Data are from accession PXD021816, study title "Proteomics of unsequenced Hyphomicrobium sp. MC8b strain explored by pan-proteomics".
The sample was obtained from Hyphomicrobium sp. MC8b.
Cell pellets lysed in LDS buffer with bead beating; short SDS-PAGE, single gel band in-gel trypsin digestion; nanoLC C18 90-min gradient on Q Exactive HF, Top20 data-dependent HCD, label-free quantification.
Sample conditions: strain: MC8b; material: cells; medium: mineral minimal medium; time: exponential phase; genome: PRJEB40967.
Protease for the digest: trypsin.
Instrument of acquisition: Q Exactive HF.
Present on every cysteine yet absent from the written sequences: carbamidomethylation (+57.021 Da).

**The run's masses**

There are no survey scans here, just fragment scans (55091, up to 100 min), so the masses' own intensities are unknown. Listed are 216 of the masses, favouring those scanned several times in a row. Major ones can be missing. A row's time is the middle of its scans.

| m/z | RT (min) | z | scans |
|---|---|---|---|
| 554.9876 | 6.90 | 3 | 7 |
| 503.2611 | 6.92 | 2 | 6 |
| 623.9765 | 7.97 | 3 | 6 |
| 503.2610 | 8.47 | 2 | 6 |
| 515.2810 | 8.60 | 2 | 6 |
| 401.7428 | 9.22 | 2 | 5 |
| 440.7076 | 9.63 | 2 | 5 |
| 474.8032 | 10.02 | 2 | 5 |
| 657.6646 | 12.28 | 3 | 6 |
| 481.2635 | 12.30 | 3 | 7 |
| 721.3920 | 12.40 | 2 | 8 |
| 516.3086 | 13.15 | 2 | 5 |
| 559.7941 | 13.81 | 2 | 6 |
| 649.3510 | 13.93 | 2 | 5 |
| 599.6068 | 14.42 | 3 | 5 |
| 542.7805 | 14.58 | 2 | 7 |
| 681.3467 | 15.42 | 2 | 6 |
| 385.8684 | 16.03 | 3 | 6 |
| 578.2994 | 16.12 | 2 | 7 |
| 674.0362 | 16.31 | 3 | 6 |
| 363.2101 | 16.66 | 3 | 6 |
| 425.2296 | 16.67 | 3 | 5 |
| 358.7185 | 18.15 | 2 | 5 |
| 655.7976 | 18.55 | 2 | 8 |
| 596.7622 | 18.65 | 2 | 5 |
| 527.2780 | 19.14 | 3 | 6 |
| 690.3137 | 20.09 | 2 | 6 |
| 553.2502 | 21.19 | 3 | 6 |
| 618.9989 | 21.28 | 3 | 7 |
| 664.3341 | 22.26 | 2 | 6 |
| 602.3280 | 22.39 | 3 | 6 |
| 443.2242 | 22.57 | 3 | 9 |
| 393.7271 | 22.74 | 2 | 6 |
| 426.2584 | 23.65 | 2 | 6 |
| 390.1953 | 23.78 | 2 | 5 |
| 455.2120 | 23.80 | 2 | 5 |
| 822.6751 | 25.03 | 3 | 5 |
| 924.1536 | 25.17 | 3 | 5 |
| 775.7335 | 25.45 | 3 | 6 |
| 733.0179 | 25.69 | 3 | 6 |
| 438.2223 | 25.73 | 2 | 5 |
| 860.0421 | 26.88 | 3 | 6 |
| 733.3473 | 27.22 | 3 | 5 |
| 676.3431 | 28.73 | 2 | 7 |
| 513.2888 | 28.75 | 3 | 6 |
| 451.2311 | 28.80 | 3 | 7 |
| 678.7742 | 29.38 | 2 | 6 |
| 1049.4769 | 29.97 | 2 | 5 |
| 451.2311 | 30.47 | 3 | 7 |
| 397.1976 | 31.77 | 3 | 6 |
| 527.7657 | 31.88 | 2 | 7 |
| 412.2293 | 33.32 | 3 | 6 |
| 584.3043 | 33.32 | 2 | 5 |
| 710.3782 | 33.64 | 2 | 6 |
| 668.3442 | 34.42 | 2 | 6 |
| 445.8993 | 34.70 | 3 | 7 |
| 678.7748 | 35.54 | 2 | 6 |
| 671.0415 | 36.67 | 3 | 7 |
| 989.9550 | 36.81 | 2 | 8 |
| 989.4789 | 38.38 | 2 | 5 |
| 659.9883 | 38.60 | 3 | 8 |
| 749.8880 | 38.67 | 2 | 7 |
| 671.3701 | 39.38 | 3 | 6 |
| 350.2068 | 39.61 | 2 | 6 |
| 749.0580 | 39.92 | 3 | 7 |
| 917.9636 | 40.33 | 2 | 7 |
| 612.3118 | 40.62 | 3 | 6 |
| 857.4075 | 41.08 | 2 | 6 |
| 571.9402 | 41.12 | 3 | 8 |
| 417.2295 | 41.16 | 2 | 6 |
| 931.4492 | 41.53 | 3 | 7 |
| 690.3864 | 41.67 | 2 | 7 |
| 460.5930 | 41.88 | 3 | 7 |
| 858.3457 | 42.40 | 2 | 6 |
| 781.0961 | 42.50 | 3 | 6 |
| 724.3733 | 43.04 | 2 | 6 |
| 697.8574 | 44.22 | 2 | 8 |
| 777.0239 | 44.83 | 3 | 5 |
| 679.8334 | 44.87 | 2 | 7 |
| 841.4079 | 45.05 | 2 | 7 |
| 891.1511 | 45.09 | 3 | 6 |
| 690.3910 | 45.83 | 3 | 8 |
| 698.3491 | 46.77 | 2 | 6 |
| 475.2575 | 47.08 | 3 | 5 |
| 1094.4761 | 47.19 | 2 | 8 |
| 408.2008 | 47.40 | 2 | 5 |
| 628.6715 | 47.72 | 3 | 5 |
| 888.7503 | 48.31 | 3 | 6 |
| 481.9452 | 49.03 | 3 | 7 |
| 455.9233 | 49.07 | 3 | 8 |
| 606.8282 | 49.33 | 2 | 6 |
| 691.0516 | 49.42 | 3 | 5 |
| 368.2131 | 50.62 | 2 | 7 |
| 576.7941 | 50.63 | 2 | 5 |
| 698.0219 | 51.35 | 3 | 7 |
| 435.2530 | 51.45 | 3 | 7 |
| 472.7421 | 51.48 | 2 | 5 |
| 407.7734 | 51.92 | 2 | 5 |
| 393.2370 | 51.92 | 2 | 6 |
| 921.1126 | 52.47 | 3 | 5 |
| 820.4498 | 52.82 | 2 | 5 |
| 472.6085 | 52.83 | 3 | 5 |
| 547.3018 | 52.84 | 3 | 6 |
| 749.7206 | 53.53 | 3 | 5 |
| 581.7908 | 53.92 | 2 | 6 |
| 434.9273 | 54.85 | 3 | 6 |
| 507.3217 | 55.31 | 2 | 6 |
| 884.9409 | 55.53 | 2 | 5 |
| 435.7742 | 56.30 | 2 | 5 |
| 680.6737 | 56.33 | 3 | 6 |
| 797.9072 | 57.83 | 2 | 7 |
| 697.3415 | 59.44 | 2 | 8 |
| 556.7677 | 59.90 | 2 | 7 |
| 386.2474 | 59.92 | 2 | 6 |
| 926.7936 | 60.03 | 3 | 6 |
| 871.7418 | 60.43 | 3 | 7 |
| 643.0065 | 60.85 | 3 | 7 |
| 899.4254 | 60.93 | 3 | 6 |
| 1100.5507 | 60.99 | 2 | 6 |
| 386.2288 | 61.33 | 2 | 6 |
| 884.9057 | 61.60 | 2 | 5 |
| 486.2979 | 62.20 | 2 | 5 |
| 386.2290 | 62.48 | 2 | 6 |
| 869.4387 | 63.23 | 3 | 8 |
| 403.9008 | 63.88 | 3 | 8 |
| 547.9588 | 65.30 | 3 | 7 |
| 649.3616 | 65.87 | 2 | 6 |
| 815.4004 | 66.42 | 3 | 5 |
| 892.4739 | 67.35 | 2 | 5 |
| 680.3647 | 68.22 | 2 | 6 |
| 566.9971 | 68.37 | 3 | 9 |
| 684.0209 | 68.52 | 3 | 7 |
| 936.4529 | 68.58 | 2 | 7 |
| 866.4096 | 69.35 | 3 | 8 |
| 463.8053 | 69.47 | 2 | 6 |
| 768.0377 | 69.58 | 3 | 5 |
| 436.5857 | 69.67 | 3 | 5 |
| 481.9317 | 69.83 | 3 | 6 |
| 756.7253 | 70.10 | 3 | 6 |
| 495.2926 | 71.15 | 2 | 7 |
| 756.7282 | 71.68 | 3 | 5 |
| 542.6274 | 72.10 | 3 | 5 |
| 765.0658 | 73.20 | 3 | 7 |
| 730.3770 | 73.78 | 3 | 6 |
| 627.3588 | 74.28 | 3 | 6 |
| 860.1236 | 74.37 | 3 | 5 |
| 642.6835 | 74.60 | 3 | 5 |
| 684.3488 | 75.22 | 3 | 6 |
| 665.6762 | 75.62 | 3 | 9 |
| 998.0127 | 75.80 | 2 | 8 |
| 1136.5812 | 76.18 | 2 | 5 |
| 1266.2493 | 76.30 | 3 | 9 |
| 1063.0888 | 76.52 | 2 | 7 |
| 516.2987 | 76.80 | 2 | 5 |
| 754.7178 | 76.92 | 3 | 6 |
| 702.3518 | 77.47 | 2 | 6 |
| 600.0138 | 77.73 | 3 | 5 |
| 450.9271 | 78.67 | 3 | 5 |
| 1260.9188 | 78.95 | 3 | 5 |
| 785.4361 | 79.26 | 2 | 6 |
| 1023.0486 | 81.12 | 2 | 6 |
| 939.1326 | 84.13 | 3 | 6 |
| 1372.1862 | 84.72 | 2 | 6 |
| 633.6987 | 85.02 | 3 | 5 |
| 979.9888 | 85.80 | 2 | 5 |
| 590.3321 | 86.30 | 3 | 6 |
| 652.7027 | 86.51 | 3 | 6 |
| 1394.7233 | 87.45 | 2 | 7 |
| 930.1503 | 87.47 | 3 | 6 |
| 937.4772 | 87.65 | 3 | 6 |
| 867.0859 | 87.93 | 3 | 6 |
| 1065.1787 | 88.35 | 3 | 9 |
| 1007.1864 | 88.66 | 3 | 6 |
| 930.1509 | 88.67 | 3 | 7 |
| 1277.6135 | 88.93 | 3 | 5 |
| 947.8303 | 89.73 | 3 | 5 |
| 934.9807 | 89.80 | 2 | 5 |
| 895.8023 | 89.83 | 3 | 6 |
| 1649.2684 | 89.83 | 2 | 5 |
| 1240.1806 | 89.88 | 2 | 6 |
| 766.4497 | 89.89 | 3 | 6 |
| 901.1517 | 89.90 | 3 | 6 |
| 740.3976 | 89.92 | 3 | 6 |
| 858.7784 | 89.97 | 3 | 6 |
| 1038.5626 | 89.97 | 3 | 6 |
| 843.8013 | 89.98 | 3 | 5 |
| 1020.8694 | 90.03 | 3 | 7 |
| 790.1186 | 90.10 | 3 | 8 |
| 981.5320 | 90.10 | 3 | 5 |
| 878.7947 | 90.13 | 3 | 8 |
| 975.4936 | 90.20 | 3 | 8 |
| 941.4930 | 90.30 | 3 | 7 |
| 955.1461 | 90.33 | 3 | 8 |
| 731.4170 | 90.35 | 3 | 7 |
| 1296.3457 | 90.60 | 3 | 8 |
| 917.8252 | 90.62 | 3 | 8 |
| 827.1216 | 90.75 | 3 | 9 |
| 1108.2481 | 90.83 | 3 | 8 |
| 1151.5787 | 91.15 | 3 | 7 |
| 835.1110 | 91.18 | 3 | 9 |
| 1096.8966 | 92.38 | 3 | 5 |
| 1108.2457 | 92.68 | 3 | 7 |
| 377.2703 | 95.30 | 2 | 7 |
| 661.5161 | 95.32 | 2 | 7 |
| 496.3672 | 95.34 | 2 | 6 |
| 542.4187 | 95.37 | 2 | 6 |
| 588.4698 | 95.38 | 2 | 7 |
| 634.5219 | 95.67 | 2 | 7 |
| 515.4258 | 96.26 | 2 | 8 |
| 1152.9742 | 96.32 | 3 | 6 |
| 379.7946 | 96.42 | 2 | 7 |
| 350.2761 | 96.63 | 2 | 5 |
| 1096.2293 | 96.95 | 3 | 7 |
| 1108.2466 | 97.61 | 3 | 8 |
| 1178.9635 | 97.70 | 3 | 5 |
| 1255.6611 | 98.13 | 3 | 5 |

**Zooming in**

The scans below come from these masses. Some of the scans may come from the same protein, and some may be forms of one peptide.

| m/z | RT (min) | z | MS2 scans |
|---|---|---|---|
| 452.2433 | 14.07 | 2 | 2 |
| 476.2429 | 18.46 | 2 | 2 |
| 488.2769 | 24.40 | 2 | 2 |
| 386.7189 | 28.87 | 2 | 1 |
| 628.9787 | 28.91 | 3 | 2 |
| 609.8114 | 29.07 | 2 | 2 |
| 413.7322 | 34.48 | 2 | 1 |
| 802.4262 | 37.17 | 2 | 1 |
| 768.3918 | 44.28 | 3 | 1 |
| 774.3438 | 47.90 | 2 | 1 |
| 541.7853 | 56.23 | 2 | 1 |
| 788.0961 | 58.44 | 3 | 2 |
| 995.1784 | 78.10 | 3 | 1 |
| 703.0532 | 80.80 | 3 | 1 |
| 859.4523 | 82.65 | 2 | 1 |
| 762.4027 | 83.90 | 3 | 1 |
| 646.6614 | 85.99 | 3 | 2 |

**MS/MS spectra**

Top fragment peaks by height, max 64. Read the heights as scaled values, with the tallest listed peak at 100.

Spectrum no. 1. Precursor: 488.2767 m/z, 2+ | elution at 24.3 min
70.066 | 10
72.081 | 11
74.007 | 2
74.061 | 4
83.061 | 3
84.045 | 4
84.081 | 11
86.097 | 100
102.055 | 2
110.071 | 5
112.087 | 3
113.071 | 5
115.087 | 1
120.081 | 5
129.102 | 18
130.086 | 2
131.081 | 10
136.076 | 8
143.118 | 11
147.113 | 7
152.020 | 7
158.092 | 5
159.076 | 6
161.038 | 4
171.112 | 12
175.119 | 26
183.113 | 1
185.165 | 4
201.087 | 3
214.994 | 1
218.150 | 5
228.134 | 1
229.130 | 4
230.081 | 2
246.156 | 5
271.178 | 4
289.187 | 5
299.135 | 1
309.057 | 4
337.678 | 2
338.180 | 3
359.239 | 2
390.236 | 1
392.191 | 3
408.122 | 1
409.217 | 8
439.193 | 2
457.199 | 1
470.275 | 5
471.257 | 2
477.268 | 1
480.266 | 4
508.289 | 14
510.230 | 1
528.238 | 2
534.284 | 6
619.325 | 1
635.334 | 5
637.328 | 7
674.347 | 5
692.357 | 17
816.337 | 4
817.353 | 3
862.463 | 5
Best match: LGLGTGSTAAK
Assignment confidence: 99%
Next best: n/a
Source protein: Ribose-5-phosphate isomerase A (rpiA, A0A1I7NWS2, Hyphomicrobium facile)
Fragment ions:
147.11	y1
218.15	y2
289.19	y3
390.24	y4
477.27	y5
534.28	y6
635.33	y7
692.36	y8
862.46	y10
171.11	b2
129.10	y1-H2O
130.09	y1-NH3
271.18	y3-H2O
674.35	y8-H2O
337.68	y8-H2O 2+
143.12	a2
131.08	internal-GT-CO
159.08	internal-GT
228.13	internal-GLG
74.06	Imm-T
84.08	Imm-K-NH3
86.10	Imm-L/I

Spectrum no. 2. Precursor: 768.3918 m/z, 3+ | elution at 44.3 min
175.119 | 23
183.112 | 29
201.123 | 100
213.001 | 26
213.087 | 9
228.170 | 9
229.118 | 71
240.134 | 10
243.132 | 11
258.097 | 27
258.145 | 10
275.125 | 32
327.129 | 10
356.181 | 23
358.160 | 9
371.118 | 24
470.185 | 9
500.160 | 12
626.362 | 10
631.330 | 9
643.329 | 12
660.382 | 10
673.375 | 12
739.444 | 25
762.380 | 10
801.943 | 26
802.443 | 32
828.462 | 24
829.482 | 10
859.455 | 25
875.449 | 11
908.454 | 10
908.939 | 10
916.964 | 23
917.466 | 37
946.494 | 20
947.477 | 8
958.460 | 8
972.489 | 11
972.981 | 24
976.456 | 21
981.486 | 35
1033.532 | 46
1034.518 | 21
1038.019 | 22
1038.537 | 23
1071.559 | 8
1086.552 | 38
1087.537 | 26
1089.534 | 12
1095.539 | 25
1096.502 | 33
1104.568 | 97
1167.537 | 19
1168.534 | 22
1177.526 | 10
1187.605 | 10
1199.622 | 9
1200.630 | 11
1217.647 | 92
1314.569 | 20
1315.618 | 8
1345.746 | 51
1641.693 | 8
Best match: IDIEDDGTVKIASANRESIEK
Assignment confidence: 90%
Next best: n/a
Source protein: Polyribonucleotide nucleotidyltransferase (pnp, A0A1I7NTK7, Hyphomicrobium facile)
Fragment ions:
875.45	y7
946.49	y8
1033.53	y9
1104.57	y10
1217.65	y11
1345.75	y12
673.38	y12 2+
801.94	y15 2+
859.46	y16 2+
916.96	y17 2+
981.49	y18 2+
1038.02	y19 2+
1095.54	y20 2+
229.12	b2
1086.55	b10
1199.62	b11
258.15	y2-H2O
1087.54	y10-NH3
1200.63	y11-NH3
908.45	y17-NH3 2+
972.49	y18-H2O 2+
972.98	y18-NH3 2+
201.12	a2
762.38	p-H2O 3+
228.17	internal-VK
243.13	internal-IE
358.16	internal-DIE
802.44	y15 2+ 13C
917.47	y17 2+ 13C

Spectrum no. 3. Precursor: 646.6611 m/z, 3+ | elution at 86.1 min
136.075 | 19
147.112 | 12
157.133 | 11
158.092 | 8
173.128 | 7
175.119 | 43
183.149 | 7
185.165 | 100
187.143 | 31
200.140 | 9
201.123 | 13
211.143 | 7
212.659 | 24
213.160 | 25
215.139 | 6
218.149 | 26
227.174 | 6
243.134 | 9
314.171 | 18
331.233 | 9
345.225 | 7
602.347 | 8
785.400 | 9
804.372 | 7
Best match: no peptide assigned

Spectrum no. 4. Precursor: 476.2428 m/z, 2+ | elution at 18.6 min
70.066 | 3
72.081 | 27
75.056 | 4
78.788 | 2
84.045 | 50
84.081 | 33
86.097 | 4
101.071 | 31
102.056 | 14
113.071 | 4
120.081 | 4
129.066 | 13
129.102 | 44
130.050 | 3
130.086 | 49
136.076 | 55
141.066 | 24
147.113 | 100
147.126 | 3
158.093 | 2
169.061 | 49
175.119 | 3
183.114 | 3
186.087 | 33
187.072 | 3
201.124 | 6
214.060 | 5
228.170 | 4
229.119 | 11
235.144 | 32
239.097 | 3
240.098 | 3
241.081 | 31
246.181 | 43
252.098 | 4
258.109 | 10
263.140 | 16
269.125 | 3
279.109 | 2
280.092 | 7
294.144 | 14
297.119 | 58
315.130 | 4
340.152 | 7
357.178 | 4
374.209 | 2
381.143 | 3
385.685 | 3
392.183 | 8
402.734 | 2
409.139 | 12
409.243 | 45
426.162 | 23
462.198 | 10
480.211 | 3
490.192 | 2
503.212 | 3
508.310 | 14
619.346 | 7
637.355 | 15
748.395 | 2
Best match: EGQEVYVK
Assignment confidence: 99%
Next best: n/a
Source protein: Polyribonucleotide nucleotidyltransferase (pnp, A0A1I7NTK7, Hyphomicrobium facile)
Fragment ions:
147.11	y1
246.18	y2
409.24	y3
508.31	y4
637.36	y5
187.07	b2
315.13	b3
129.10	y1-H2O
130.09	y1-NH3
228.17	y2-H2O
619.35	y5-H2O
748.40	y6-NH3
374.21	y6-H2O 2+
169.06	b2-H2O
297.12	b3-H2O
426.16	b4-H2O
102.06	a1
158.09	internal-GQ-CO
186.09	internal-GQ
201.12	internal-EV-CO
229.12	internal-EV
235.14	internal-VY-CO
240.10	internal-QE-H2O
258.11	internal-QE
263.14	internal-VY
357.18	internal-QEV
392.18	internal-EVY
72.08	Imm-V
84.05	Imm-E-H2O
84.08	Imm-K-NH3
101.07	Imm-Q
136.08	Imm-Y

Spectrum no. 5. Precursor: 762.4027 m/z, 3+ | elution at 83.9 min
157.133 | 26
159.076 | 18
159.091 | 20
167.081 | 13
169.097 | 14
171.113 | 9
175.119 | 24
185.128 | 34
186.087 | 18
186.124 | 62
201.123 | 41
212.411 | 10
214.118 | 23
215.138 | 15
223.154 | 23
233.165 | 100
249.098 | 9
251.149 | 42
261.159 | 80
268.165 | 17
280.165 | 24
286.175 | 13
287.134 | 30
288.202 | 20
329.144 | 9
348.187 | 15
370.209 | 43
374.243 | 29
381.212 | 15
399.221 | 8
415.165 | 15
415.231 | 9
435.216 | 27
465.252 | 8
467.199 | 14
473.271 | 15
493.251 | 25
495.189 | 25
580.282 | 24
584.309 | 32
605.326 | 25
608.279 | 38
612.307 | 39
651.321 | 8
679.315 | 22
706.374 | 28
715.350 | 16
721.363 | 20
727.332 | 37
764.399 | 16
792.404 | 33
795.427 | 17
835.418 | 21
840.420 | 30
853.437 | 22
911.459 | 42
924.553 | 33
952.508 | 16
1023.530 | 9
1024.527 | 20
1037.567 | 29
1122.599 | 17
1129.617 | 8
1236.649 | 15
Best match: unassigned

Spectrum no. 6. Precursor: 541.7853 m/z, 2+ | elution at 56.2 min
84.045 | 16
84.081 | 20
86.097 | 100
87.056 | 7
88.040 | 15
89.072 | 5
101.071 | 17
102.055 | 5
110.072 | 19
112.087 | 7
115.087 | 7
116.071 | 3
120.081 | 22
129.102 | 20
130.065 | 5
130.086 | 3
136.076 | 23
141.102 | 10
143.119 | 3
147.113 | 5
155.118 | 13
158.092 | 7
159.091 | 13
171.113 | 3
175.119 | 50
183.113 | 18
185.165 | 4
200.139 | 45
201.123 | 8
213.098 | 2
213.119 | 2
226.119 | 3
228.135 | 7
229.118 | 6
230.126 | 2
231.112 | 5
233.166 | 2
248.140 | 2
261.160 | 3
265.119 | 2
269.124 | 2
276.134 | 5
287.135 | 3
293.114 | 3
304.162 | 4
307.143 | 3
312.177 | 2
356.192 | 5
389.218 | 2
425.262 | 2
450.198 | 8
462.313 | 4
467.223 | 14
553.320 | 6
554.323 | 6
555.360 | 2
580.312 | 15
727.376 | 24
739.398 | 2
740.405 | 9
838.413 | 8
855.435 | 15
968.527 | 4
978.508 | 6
Best match: NLQFIYER
Assignment confidence: 99%
Next best: n/a
Source protein: Permuted papain-like amidase enzyme, YaeF/YiiX, C92 family (SAMN04488557_0616, A0A1I7MWS5, Hyphomicrobium facile)
Fragment ions:
175.12	y1
304.16	y2
467.22	y3
580.31	y4
727.38	y5
855.44	y6
968.53	y7
228.14	b2
356.19	b3
158.09	y1-NH3
287.14	y2-NH3
450.20	y3-NH3
838.41	y6-NH3
87.06	a1
200.14	a2
233.17	internal-FI-CO
248.14	internal-QF-CO
261.16	internal-FI
265.12	internal-YE-CO
276.13	internal-QF
293.11	internal-YE
389.22	internal-LQF
84.05	Imm-E-H2O
86.10	Imm-L/I
101.07	Imm-Q
102.06	Imm-E
112.09	Imm-R-NH3
120.08	Imm-F
136.08	Imm-Y

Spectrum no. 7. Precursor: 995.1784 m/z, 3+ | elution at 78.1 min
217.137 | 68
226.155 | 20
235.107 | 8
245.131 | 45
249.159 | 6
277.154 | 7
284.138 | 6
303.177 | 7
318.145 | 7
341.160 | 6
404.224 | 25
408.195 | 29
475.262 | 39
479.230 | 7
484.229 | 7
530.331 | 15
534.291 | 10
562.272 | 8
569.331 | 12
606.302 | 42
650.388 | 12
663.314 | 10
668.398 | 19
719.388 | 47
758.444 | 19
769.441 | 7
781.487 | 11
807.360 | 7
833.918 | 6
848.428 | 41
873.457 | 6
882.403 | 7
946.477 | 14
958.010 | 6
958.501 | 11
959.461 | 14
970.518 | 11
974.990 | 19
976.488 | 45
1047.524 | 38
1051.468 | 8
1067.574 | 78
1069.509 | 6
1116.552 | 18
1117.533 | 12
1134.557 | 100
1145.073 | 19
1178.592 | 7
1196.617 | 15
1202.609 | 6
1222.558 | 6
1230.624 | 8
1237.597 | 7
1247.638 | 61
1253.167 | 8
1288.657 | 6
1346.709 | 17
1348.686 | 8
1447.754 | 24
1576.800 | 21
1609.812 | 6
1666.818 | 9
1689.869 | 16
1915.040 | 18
Best match: MLYATTGTETPKLEAVISAQE[Methyl]LM[Oxidation]ATQR
Assignment confidence: 30%
Next best: n/a
Source protein: MoxR-like ATPase (SAMN04488557_0914, A0A1I7N067, Hyphomicrobium facile), if the peptide is right
Fragment ions:
303.18	y2
404.22	y3
475.26	y4
1447.75	y13
1576.80	y14
1689.87	y15
1915.04	y17
958.01	y17 2+
1202.61	y22 2+
1288.66	y24 2+
245.13	b2
408.20	b3
479.23	b4
562.27	b5-H2O
663.31	b6-H2O
1051.47	b10-H2O
1116.55	b21-NH3 2+
217.14	a2

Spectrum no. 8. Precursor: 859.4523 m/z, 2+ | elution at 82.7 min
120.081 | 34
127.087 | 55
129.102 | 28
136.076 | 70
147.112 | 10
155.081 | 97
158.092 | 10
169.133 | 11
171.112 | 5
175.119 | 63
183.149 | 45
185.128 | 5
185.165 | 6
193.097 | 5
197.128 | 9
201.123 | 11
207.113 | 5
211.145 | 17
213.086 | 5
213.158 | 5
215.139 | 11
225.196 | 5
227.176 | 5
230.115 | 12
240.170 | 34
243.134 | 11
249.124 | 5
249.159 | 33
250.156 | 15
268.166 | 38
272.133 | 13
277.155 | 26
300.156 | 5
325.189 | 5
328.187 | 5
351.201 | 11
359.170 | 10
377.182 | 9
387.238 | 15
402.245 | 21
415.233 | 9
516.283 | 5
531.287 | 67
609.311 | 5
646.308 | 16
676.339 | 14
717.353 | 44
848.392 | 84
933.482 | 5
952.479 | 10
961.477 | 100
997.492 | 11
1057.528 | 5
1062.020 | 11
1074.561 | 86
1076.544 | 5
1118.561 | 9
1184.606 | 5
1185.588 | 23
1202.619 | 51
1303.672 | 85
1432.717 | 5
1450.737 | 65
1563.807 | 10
Best match: GPIFTQLLMADEINR
Assignment confidence: 99%
Next best: n/a
Source protein: MoxR-like ATPase (SAMN04488557_0914, A0A1I7N067, Hyphomicrobium facile)
Fragment ions:
175.12	y1
402.25	y3
531.29	y4
717.35	y6
848.39	y7
961.48	y8
1074.56	y9
1202.62	y10
1303.67	y11
1450.74	y12
1563.81	y13
155.08	b2
268.17	b3
415.23	b4
516.28	b5
158.09	y1-NH3
272.13	y2-NH3
1057.53	y9-NH3
1184.61	y10-H2O
1185.59	y10-NH3
1432.72	y12-H2O
250.16	b3-H2O
127.09	a2
240.17	a3
387.24	a4
183.15	internal-PI-CO
211.15	internal-PI
215.14	internal-EI-CO
227.18	internal-LL
230.12	internal-TQ
243.13	internal-EI
249.12	internal-FT
359.17	internal-FTQ-H2O
377.18	internal-FTQ
120.08	Imm-F

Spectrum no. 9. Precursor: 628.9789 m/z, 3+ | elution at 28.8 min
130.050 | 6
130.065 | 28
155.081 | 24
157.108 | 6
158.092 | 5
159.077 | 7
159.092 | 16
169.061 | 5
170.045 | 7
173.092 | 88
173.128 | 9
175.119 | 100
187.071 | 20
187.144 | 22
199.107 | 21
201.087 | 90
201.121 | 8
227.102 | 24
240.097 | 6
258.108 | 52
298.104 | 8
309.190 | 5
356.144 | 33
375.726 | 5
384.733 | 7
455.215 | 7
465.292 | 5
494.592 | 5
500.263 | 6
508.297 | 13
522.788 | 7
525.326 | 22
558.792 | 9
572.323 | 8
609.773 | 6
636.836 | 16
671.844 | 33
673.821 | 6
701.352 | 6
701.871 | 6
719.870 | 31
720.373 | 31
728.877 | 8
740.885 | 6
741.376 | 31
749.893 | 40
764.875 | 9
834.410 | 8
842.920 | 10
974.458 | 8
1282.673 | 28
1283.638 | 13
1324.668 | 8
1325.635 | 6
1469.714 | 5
Best match: AEGEPEEVFESRPPRR
Assignment confidence: 99%
Next best: n/a
Source protein: Polyribonucleotide nucleotidyltransferase (pnp, A0A1I7NTK7, Hyphomicrobium facile)
Fragment ions:
175.12	y1
525.33	y4
384.73	y6 2+
522.79	y8 2+
572.32	y9 2+
636.84	y10 2+
749.89	y12 2+
842.92	y14 2+
201.09	b2
258.11	b3
157.11	y1-H2O
158.09	y1-NH3
508.30	y4-NH3
375.73	y6-H2O 2+
740.89	y12-H2O 2+
741.38	y12-NH3 2+
834.41	y14-NH3 2+
240.10	b3-H2O
173.09	a2
159.08	internal-EG-CO
169.06	internal-EG-H2O
187.07	internal-EG
199.11	internal-EP-CO
227.10	internal-EP
356.14	internal-EPE
455.22	internal-PEEV

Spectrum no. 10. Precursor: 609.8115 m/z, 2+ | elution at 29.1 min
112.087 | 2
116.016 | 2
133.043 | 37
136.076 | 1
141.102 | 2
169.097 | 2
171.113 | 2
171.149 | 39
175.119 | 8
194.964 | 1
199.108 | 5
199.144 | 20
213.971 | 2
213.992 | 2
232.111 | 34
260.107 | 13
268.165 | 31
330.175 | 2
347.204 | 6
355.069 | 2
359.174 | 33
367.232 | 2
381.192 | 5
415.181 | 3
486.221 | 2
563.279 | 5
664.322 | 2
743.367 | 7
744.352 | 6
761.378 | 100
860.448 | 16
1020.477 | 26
Best match: VVCVPTSEATR
Assignment confidence: 99%
Next best: n/a
Source protein: Ribose-5-phosphate isomerase A (rpiA, A0A1I7NWS2, Hyphomicrobium facile)
Fragment ions:
175.12	y1
347.20	y3
563.28	y5
664.32	y6
761.38	y7
381.19	y7 2+
860.45	y8
1020.48	y9
199.14	b2
359.17	b3
743.37	b7
330.18	y3-NH3
744.35	y7-NH3
171.15	a2
171.11	internal-PT-CO
199.11	internal-PT
232.11	internal-VC-CO
260.11	internal-VC
415.18	internal-PTSE
486.22	internal-PTSEA
112.09	Imm-R-NH3
133.04	Imm-C(cam)

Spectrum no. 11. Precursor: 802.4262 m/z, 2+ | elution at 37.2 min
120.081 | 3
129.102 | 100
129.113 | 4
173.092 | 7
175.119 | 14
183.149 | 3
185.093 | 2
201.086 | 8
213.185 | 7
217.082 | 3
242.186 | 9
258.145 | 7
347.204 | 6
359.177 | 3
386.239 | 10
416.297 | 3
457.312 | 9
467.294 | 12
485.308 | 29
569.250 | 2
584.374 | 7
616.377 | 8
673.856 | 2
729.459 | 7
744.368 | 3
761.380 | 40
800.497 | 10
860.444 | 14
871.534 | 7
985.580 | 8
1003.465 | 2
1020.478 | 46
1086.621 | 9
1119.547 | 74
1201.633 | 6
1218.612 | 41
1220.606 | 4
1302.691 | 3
Against scan 10, the neutral mass is about 385.23 Da heavier. Recurring here: scan 10's y1, y3, y7, y8 and y9. Moved by the same mass: that scan's b2 to 584.37 (b6 here).
Best match: SGLKVVCVPTSEATR
Assignment confidence: 99%
Next best: n/a
Source protein: Ribose-5-phosphate isomerase A (rpiA, A0A1I7NWS2, Hyphomicrobium facile)
Fragment ions:
175.12	y1
347.20	y3
761.38	y7
860.44	y8
1020.48	y9
1119.55	y10
1218.61	y11
673.86	y12 2+
258.15	b3
386.24	b4
485.31	b5
584.37	b6
467.29	b5-H2O
457.31	a5
173.09	internal-AT
201.09	internal-EA
217.08	internal-SE
242.19	internal-LK
359.18	internal-VVC
129.11	Imm-R

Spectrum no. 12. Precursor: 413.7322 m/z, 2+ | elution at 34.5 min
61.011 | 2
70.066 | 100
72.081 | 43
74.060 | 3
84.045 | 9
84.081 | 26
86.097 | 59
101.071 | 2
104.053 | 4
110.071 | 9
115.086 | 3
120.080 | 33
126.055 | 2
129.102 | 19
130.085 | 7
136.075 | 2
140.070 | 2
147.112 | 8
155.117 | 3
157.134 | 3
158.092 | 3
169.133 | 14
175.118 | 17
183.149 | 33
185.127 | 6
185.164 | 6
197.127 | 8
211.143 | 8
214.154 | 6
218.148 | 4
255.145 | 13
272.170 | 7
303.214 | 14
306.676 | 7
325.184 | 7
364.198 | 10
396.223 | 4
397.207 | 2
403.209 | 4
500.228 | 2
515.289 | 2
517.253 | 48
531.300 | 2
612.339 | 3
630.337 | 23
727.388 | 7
Best match: VPINMPR
Assignment confidence: 99%
Next best: n/a
Source protein: Permuted papain-like amidase enzyme, YaeF/YiiX, C92 family (SAMN04488557_0616, A0A1I7MWS5, Hyphomicrobium facile)
Fragment ions:
175.12	y1
272.17	y2
403.21	y3
517.25	y4
630.34	y5
727.39	y6
364.20	y6 2+
197.13	b2
158.09	y1-NH3
255.15	y2-NH3
500.23	y4-NH3
169.13	a2
183.15	internal-PI-CO
211.14	internal-PI
325.18	internal-PIN
70.07	Imm-P
72.08	Imm-V
86.10	Imm-L/I
104.05	Imm-M

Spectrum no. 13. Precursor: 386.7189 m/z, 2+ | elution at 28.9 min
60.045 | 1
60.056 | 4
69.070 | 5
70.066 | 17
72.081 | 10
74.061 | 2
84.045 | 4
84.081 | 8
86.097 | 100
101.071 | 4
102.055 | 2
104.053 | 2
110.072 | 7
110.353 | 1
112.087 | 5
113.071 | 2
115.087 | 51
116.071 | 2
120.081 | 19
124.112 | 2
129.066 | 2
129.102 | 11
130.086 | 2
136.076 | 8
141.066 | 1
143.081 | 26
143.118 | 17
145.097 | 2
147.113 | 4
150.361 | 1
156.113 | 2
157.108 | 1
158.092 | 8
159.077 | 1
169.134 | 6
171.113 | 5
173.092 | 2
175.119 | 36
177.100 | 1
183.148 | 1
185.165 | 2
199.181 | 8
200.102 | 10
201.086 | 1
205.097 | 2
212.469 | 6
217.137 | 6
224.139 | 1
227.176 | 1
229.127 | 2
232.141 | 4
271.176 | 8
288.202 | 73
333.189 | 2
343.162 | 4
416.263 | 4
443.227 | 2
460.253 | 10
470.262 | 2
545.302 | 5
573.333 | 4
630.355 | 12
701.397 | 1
Best match: AAGLGDIR
Assignment confidence: 99%
Next best: n/a
Source protein: Glycerol-3-phosphate acyltransferase (plsY, A0A1I7N142, Hyphomicrobium facile)
Fragment ions:
175.12	y1
288.20	y2
460.25	y4
573.33	y5
630.36	y6
701.40	y7
143.08	b2
200.10	b3
157.11	y1-H2O
158.09	y1-NH3
271.18	y2-NH3
443.23	y4-NH3
115.09	a2
101.07	internal-AG-CO
129.07	internal-AG
143.12	internal-GL-CO
171.11	internal-GL
343.16	internal-GLGD
86.10	Imm-L/I
112.09	Imm-R-NH3

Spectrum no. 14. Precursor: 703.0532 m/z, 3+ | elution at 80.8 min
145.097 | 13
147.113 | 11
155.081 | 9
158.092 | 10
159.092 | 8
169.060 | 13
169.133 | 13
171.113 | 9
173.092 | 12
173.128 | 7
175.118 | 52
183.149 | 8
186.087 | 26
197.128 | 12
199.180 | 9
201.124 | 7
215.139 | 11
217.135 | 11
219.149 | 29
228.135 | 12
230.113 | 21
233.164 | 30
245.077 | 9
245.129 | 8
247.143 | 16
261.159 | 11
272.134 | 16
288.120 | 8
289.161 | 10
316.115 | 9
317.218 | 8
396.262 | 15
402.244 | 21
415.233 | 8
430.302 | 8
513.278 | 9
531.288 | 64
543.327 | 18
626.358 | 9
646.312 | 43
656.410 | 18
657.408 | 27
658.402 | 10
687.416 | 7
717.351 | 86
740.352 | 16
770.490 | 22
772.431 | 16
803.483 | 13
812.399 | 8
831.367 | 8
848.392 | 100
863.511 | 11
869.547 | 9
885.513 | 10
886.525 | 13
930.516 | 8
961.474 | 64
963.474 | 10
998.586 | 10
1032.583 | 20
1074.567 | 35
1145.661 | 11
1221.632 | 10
Best match: FIKGPIFTQLLMADEINR picked at isotope +1
Assignment confidence: 99%
Next best: n/a
Source protein: MoxR-like ATPase (SAMN04488557_0914, A0A1I7N067, Hyphomicrobium facile)
Fragment ions:
175.12	y1
289.16	y2
402.24	y3
531.29	y4
646.31	y5
717.35	y6
848.39	y7
961.47	y8
1074.57	y9
261.16	b2
543.33	b5
656.41	b6
803.48	b7
1032.58	b9
1145.66	b10
158.09	y1-NH3
272.13	y2-NH3
513.28	y4-H2O
831.37	y7-NH3
233.16	a2
155.08	internal-GP
217.14	internal-LM-CO
228.14	internal-IN
230.11	internal-TQ
245.08	internal-DE
245.13	internal-LM
316.12	internal-ADE
396.26	internal-IKGP
415.23	internal-GPIF
657.41	b6 13C

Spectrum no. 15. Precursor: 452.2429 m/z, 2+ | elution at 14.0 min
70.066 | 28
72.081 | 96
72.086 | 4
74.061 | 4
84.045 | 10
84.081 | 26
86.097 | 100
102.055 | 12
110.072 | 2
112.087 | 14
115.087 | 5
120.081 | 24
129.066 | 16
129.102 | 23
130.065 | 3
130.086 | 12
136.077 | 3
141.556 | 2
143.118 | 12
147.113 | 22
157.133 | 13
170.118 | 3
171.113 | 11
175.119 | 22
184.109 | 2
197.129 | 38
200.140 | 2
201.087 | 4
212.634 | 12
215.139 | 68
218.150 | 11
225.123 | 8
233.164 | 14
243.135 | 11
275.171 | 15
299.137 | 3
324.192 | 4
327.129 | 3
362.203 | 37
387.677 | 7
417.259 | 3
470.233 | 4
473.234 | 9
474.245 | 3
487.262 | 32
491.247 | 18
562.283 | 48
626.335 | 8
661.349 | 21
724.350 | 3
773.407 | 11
Best match: EIVAESGAK
Assignment confidence: 99%
Next best: n/a
Source protein: Polyribonucleotide nucleotidyltransferase (pnp, A0A1I7NTK7, Hyphomicrobium facile)
Fragment ions:
147.11	y1
218.15	y2
275.17	y3
362.20	y4
491.25	y5
562.28	y6
661.35	y7
243.14	b2
129.10	y1-H2O
130.09	y1-NH3
200.14	y2-H2O
473.23	y5-H2O
225.12	b2-H2O
324.19	b3-H2O
102.06	a1
215.14	a2
129.07	internal-GA
143.12	internal-VA-CO
171.11	internal-VA
201.09	internal-AE
72.08	Imm-V
84.05	Imm-E-H2O
84.08	Imm-K-NH3
86.10	Imm-L/I

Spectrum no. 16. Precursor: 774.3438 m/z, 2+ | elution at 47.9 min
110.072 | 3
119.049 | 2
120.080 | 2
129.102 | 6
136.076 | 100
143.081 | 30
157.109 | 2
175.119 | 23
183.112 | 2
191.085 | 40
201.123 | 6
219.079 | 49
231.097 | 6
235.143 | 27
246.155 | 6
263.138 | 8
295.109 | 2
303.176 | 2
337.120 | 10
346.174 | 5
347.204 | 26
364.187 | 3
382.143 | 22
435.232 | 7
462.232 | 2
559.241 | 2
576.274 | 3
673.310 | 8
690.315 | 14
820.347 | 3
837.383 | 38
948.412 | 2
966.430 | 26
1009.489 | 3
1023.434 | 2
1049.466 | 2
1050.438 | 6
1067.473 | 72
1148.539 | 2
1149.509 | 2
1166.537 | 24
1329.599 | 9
Best match: SMYVTEFNNDTAR
Assignment confidence: 99%
Next best: n/a
Fragment ions:
175.12	y1
246.16	y2
347.20	y3
462.23	y4
576.27	y5
690.32	y6
837.38	y7
966.43	y8
1067.47	y9
1166.54	y10
1329.60	y11
219.08	b2
382.14	b3
157.11	y1-H2O
559.24	y5-NH3
820.35	y7-NH3
948.41	y8-H2O
1049.47	y9-H2O
1050.44	y9-NH3
1148.54	y10-H2O
1149.51	y10-NH3
191.09	a2
183.11	internal-VT-H2O
201.12	internal-VT
231.10	internal-TE
235.14	internal-YV-CO
263.14	internal-YV
295.11	internal-MY
346.17	internal-YVT-H2O
364.19	internal-YVT
120.08	Imm-F
136.08	Imm-Y

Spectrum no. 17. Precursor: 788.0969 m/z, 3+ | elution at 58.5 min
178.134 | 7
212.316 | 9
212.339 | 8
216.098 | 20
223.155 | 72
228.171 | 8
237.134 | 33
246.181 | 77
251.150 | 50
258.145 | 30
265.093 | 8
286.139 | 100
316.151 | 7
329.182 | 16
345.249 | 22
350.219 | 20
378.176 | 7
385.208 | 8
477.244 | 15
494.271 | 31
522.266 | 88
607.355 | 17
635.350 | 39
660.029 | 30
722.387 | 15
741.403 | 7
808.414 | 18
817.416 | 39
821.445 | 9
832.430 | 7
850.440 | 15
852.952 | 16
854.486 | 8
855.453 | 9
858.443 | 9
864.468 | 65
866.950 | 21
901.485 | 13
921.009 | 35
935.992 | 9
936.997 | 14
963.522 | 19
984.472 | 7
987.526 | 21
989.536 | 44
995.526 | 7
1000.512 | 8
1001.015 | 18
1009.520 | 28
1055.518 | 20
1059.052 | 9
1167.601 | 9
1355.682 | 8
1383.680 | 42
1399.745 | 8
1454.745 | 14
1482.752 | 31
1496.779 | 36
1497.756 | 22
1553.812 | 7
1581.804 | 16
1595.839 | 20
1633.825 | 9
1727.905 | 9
Best match: DGLVHISQLSQGRPE[Methyl]TVGEVVK
Assignment confidence: 20%
Next best: DGLVHISQLSQGR[Methyl]PETVGEVVK (prob. 15%)
Source protein: Polyribonucleotide nucleotidyltransferase (pnp, A0A1I7NTK7, Hyphomicrobium facile), if the peptide is right
Fragment ions (top candidate):
246.18	y2
345.25	y3
1399.75	y13
864.47	y16 2+
921.01	y17 2+
989.54	y18 2+
286.14	b3
385.21	b4
522.27	b5
635.35	b6
722.39	b7
850.44	b8
963.52	b9
866.95	b16 2+
1009.52	b19 2+
1059.05	b20 2+
228.17	y2-H2O
855.45	y16-H2O 2+
832.43	b8-H2O
858.44	b16-NH3 2+
935.99	b18-H2O 2+
1000.51	b19-H2O 2+
258.15	a3
494.27	a5
607.36	a6
216.10	internal-SQ
223.16	internal-HI-CO
237.13	internal-VH
251.15	internal-HI
329.18	internal-ISQ
350.22	internal-LVH
1001.02	b19-H2O 2+ 13C

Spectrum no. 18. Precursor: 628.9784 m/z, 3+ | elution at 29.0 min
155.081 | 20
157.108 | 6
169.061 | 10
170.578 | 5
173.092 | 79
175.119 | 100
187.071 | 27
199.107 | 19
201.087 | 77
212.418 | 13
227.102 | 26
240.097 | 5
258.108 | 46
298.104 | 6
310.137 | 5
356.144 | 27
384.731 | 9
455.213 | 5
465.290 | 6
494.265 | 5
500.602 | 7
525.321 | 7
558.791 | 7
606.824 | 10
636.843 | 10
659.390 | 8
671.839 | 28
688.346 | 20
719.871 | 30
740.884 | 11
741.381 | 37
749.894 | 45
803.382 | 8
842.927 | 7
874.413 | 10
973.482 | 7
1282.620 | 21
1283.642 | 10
Same precursor as scan 9 and at about the same time. Recurring here: that scan's b2, b3, y1, y4, y6 2+, y10 2+, y12 2+ and y14 2+.
Best match: AEGEPEEVFESRPPRR
Assignment confidence: 90%
Next best: n/a
Source protein: Polyribonucleotide nucleotidyltransferase (pnp, A0A1I7NTK7, Hyphomicrobium facile)
Fragment ions:
175.12	y1
525.32	y4
384.73	y6 2+
636.84	y10 2+
749.89	y12 2+
842.93	y14 2+
201.09	b2
258.11	b3
157.11	y1-H2O
740.88	y12-H2O 2+
741.38	y12-NH3 2+
240.10	b3-H2O
173.09	a2
199.11	internal-EP-CO
227.10	internal-EP
356.14	internal-EPE
455.21	internal-PEEV
Likely interfering peptide: EGVVADYVHNR/2 at m/z 629.81, with b2 187.07, y5 688.35, y6 803.38, y7 874.41, y8 973.48

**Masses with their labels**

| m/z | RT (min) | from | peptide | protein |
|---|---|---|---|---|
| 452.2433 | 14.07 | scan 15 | EIVAESGAK | pnp |
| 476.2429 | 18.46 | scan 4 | EGQEVYVK | pnp |
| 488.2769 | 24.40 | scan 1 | LGLGTGSTAAK | rpiA |
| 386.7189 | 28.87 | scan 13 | AAGLGDIR | plsY |
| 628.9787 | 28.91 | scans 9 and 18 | AEGEPEEVFESRPPRR | pnp |
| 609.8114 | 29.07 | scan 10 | VVCVPTSEATR | rpiA |
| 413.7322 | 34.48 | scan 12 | VPINMPR | Permuted papain-like amidase enzyme, YaeF/YiiX, C92 family (A0A1I7MWS5) |
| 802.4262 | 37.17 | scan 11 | SGLKVVCVPTSEATR | rpiA |
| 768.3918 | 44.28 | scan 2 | IDIEDDGTVKIASANRESIEK | pnp |
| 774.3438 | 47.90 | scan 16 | SMYVTEFNNDTAR | - |
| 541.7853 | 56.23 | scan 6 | NLQFIYER | Permuted papain-like amidase enzyme, YaeF/YiiX, C92 family (A0A1I7MWS5) |
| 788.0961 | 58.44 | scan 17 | DGLVHISQLSQGRPE[Methyl]TVGEVVK (only a guess) | pnp, if the peptide is right |
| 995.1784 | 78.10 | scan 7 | MLYATTGTETPKLEAVISAQE[Methyl]LM[Oxidation]ATQR (only a guess) | MoxR-like ATPase (A0A1I7N067), if the peptide is right |
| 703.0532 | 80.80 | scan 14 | FIKGPIFTQLLMADEINR picked at isotope +1 | MoxR-like ATPase (A0A1I7N067) |
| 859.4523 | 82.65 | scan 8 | GPIFTQLLMADEINR | MoxR-like ATPase (A0A1I7N067) |
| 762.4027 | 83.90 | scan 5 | not assigned | - |
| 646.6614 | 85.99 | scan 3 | not assigned | - |

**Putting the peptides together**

- Scans 1, 10 and 11: 3 peptides of Ribose-5-phosphate isomerase A (rpiA, A0A1I7NWS2, Hyphomicrobium facile). These scans cover residues 24-34 and 45-59 of its 240 residues.
- Scans 2, 4, 9, 15 and 18: 4 peptides of Polyribonucleotide nucleotidyltransferase (pnp, A0A1I7NTK7, Hyphomicrobium facile). These scans cover residues 578-607, 668-675 and 703-718 of its 735 residues. Scan 17 may belong here too.
- Scans 6 and 12: 2 peptides of Permuted papain-like amidase enzyme, YaeF/YiiX, C92 family (SAMN04488557_0616, A0A1I7MWS5, Hyphomicrobium facile). These scans cover residues 34-41 and 393-399 of its 462 residues.
- Scans 8 and 14: 2 peptides of MoxR-like ATPase (SAMN04488557_0914, A0A1I7N067, Hyphomicrobium facile). These scans cover residues 110-127 of its 332 residues. Scan 7 may belong here too.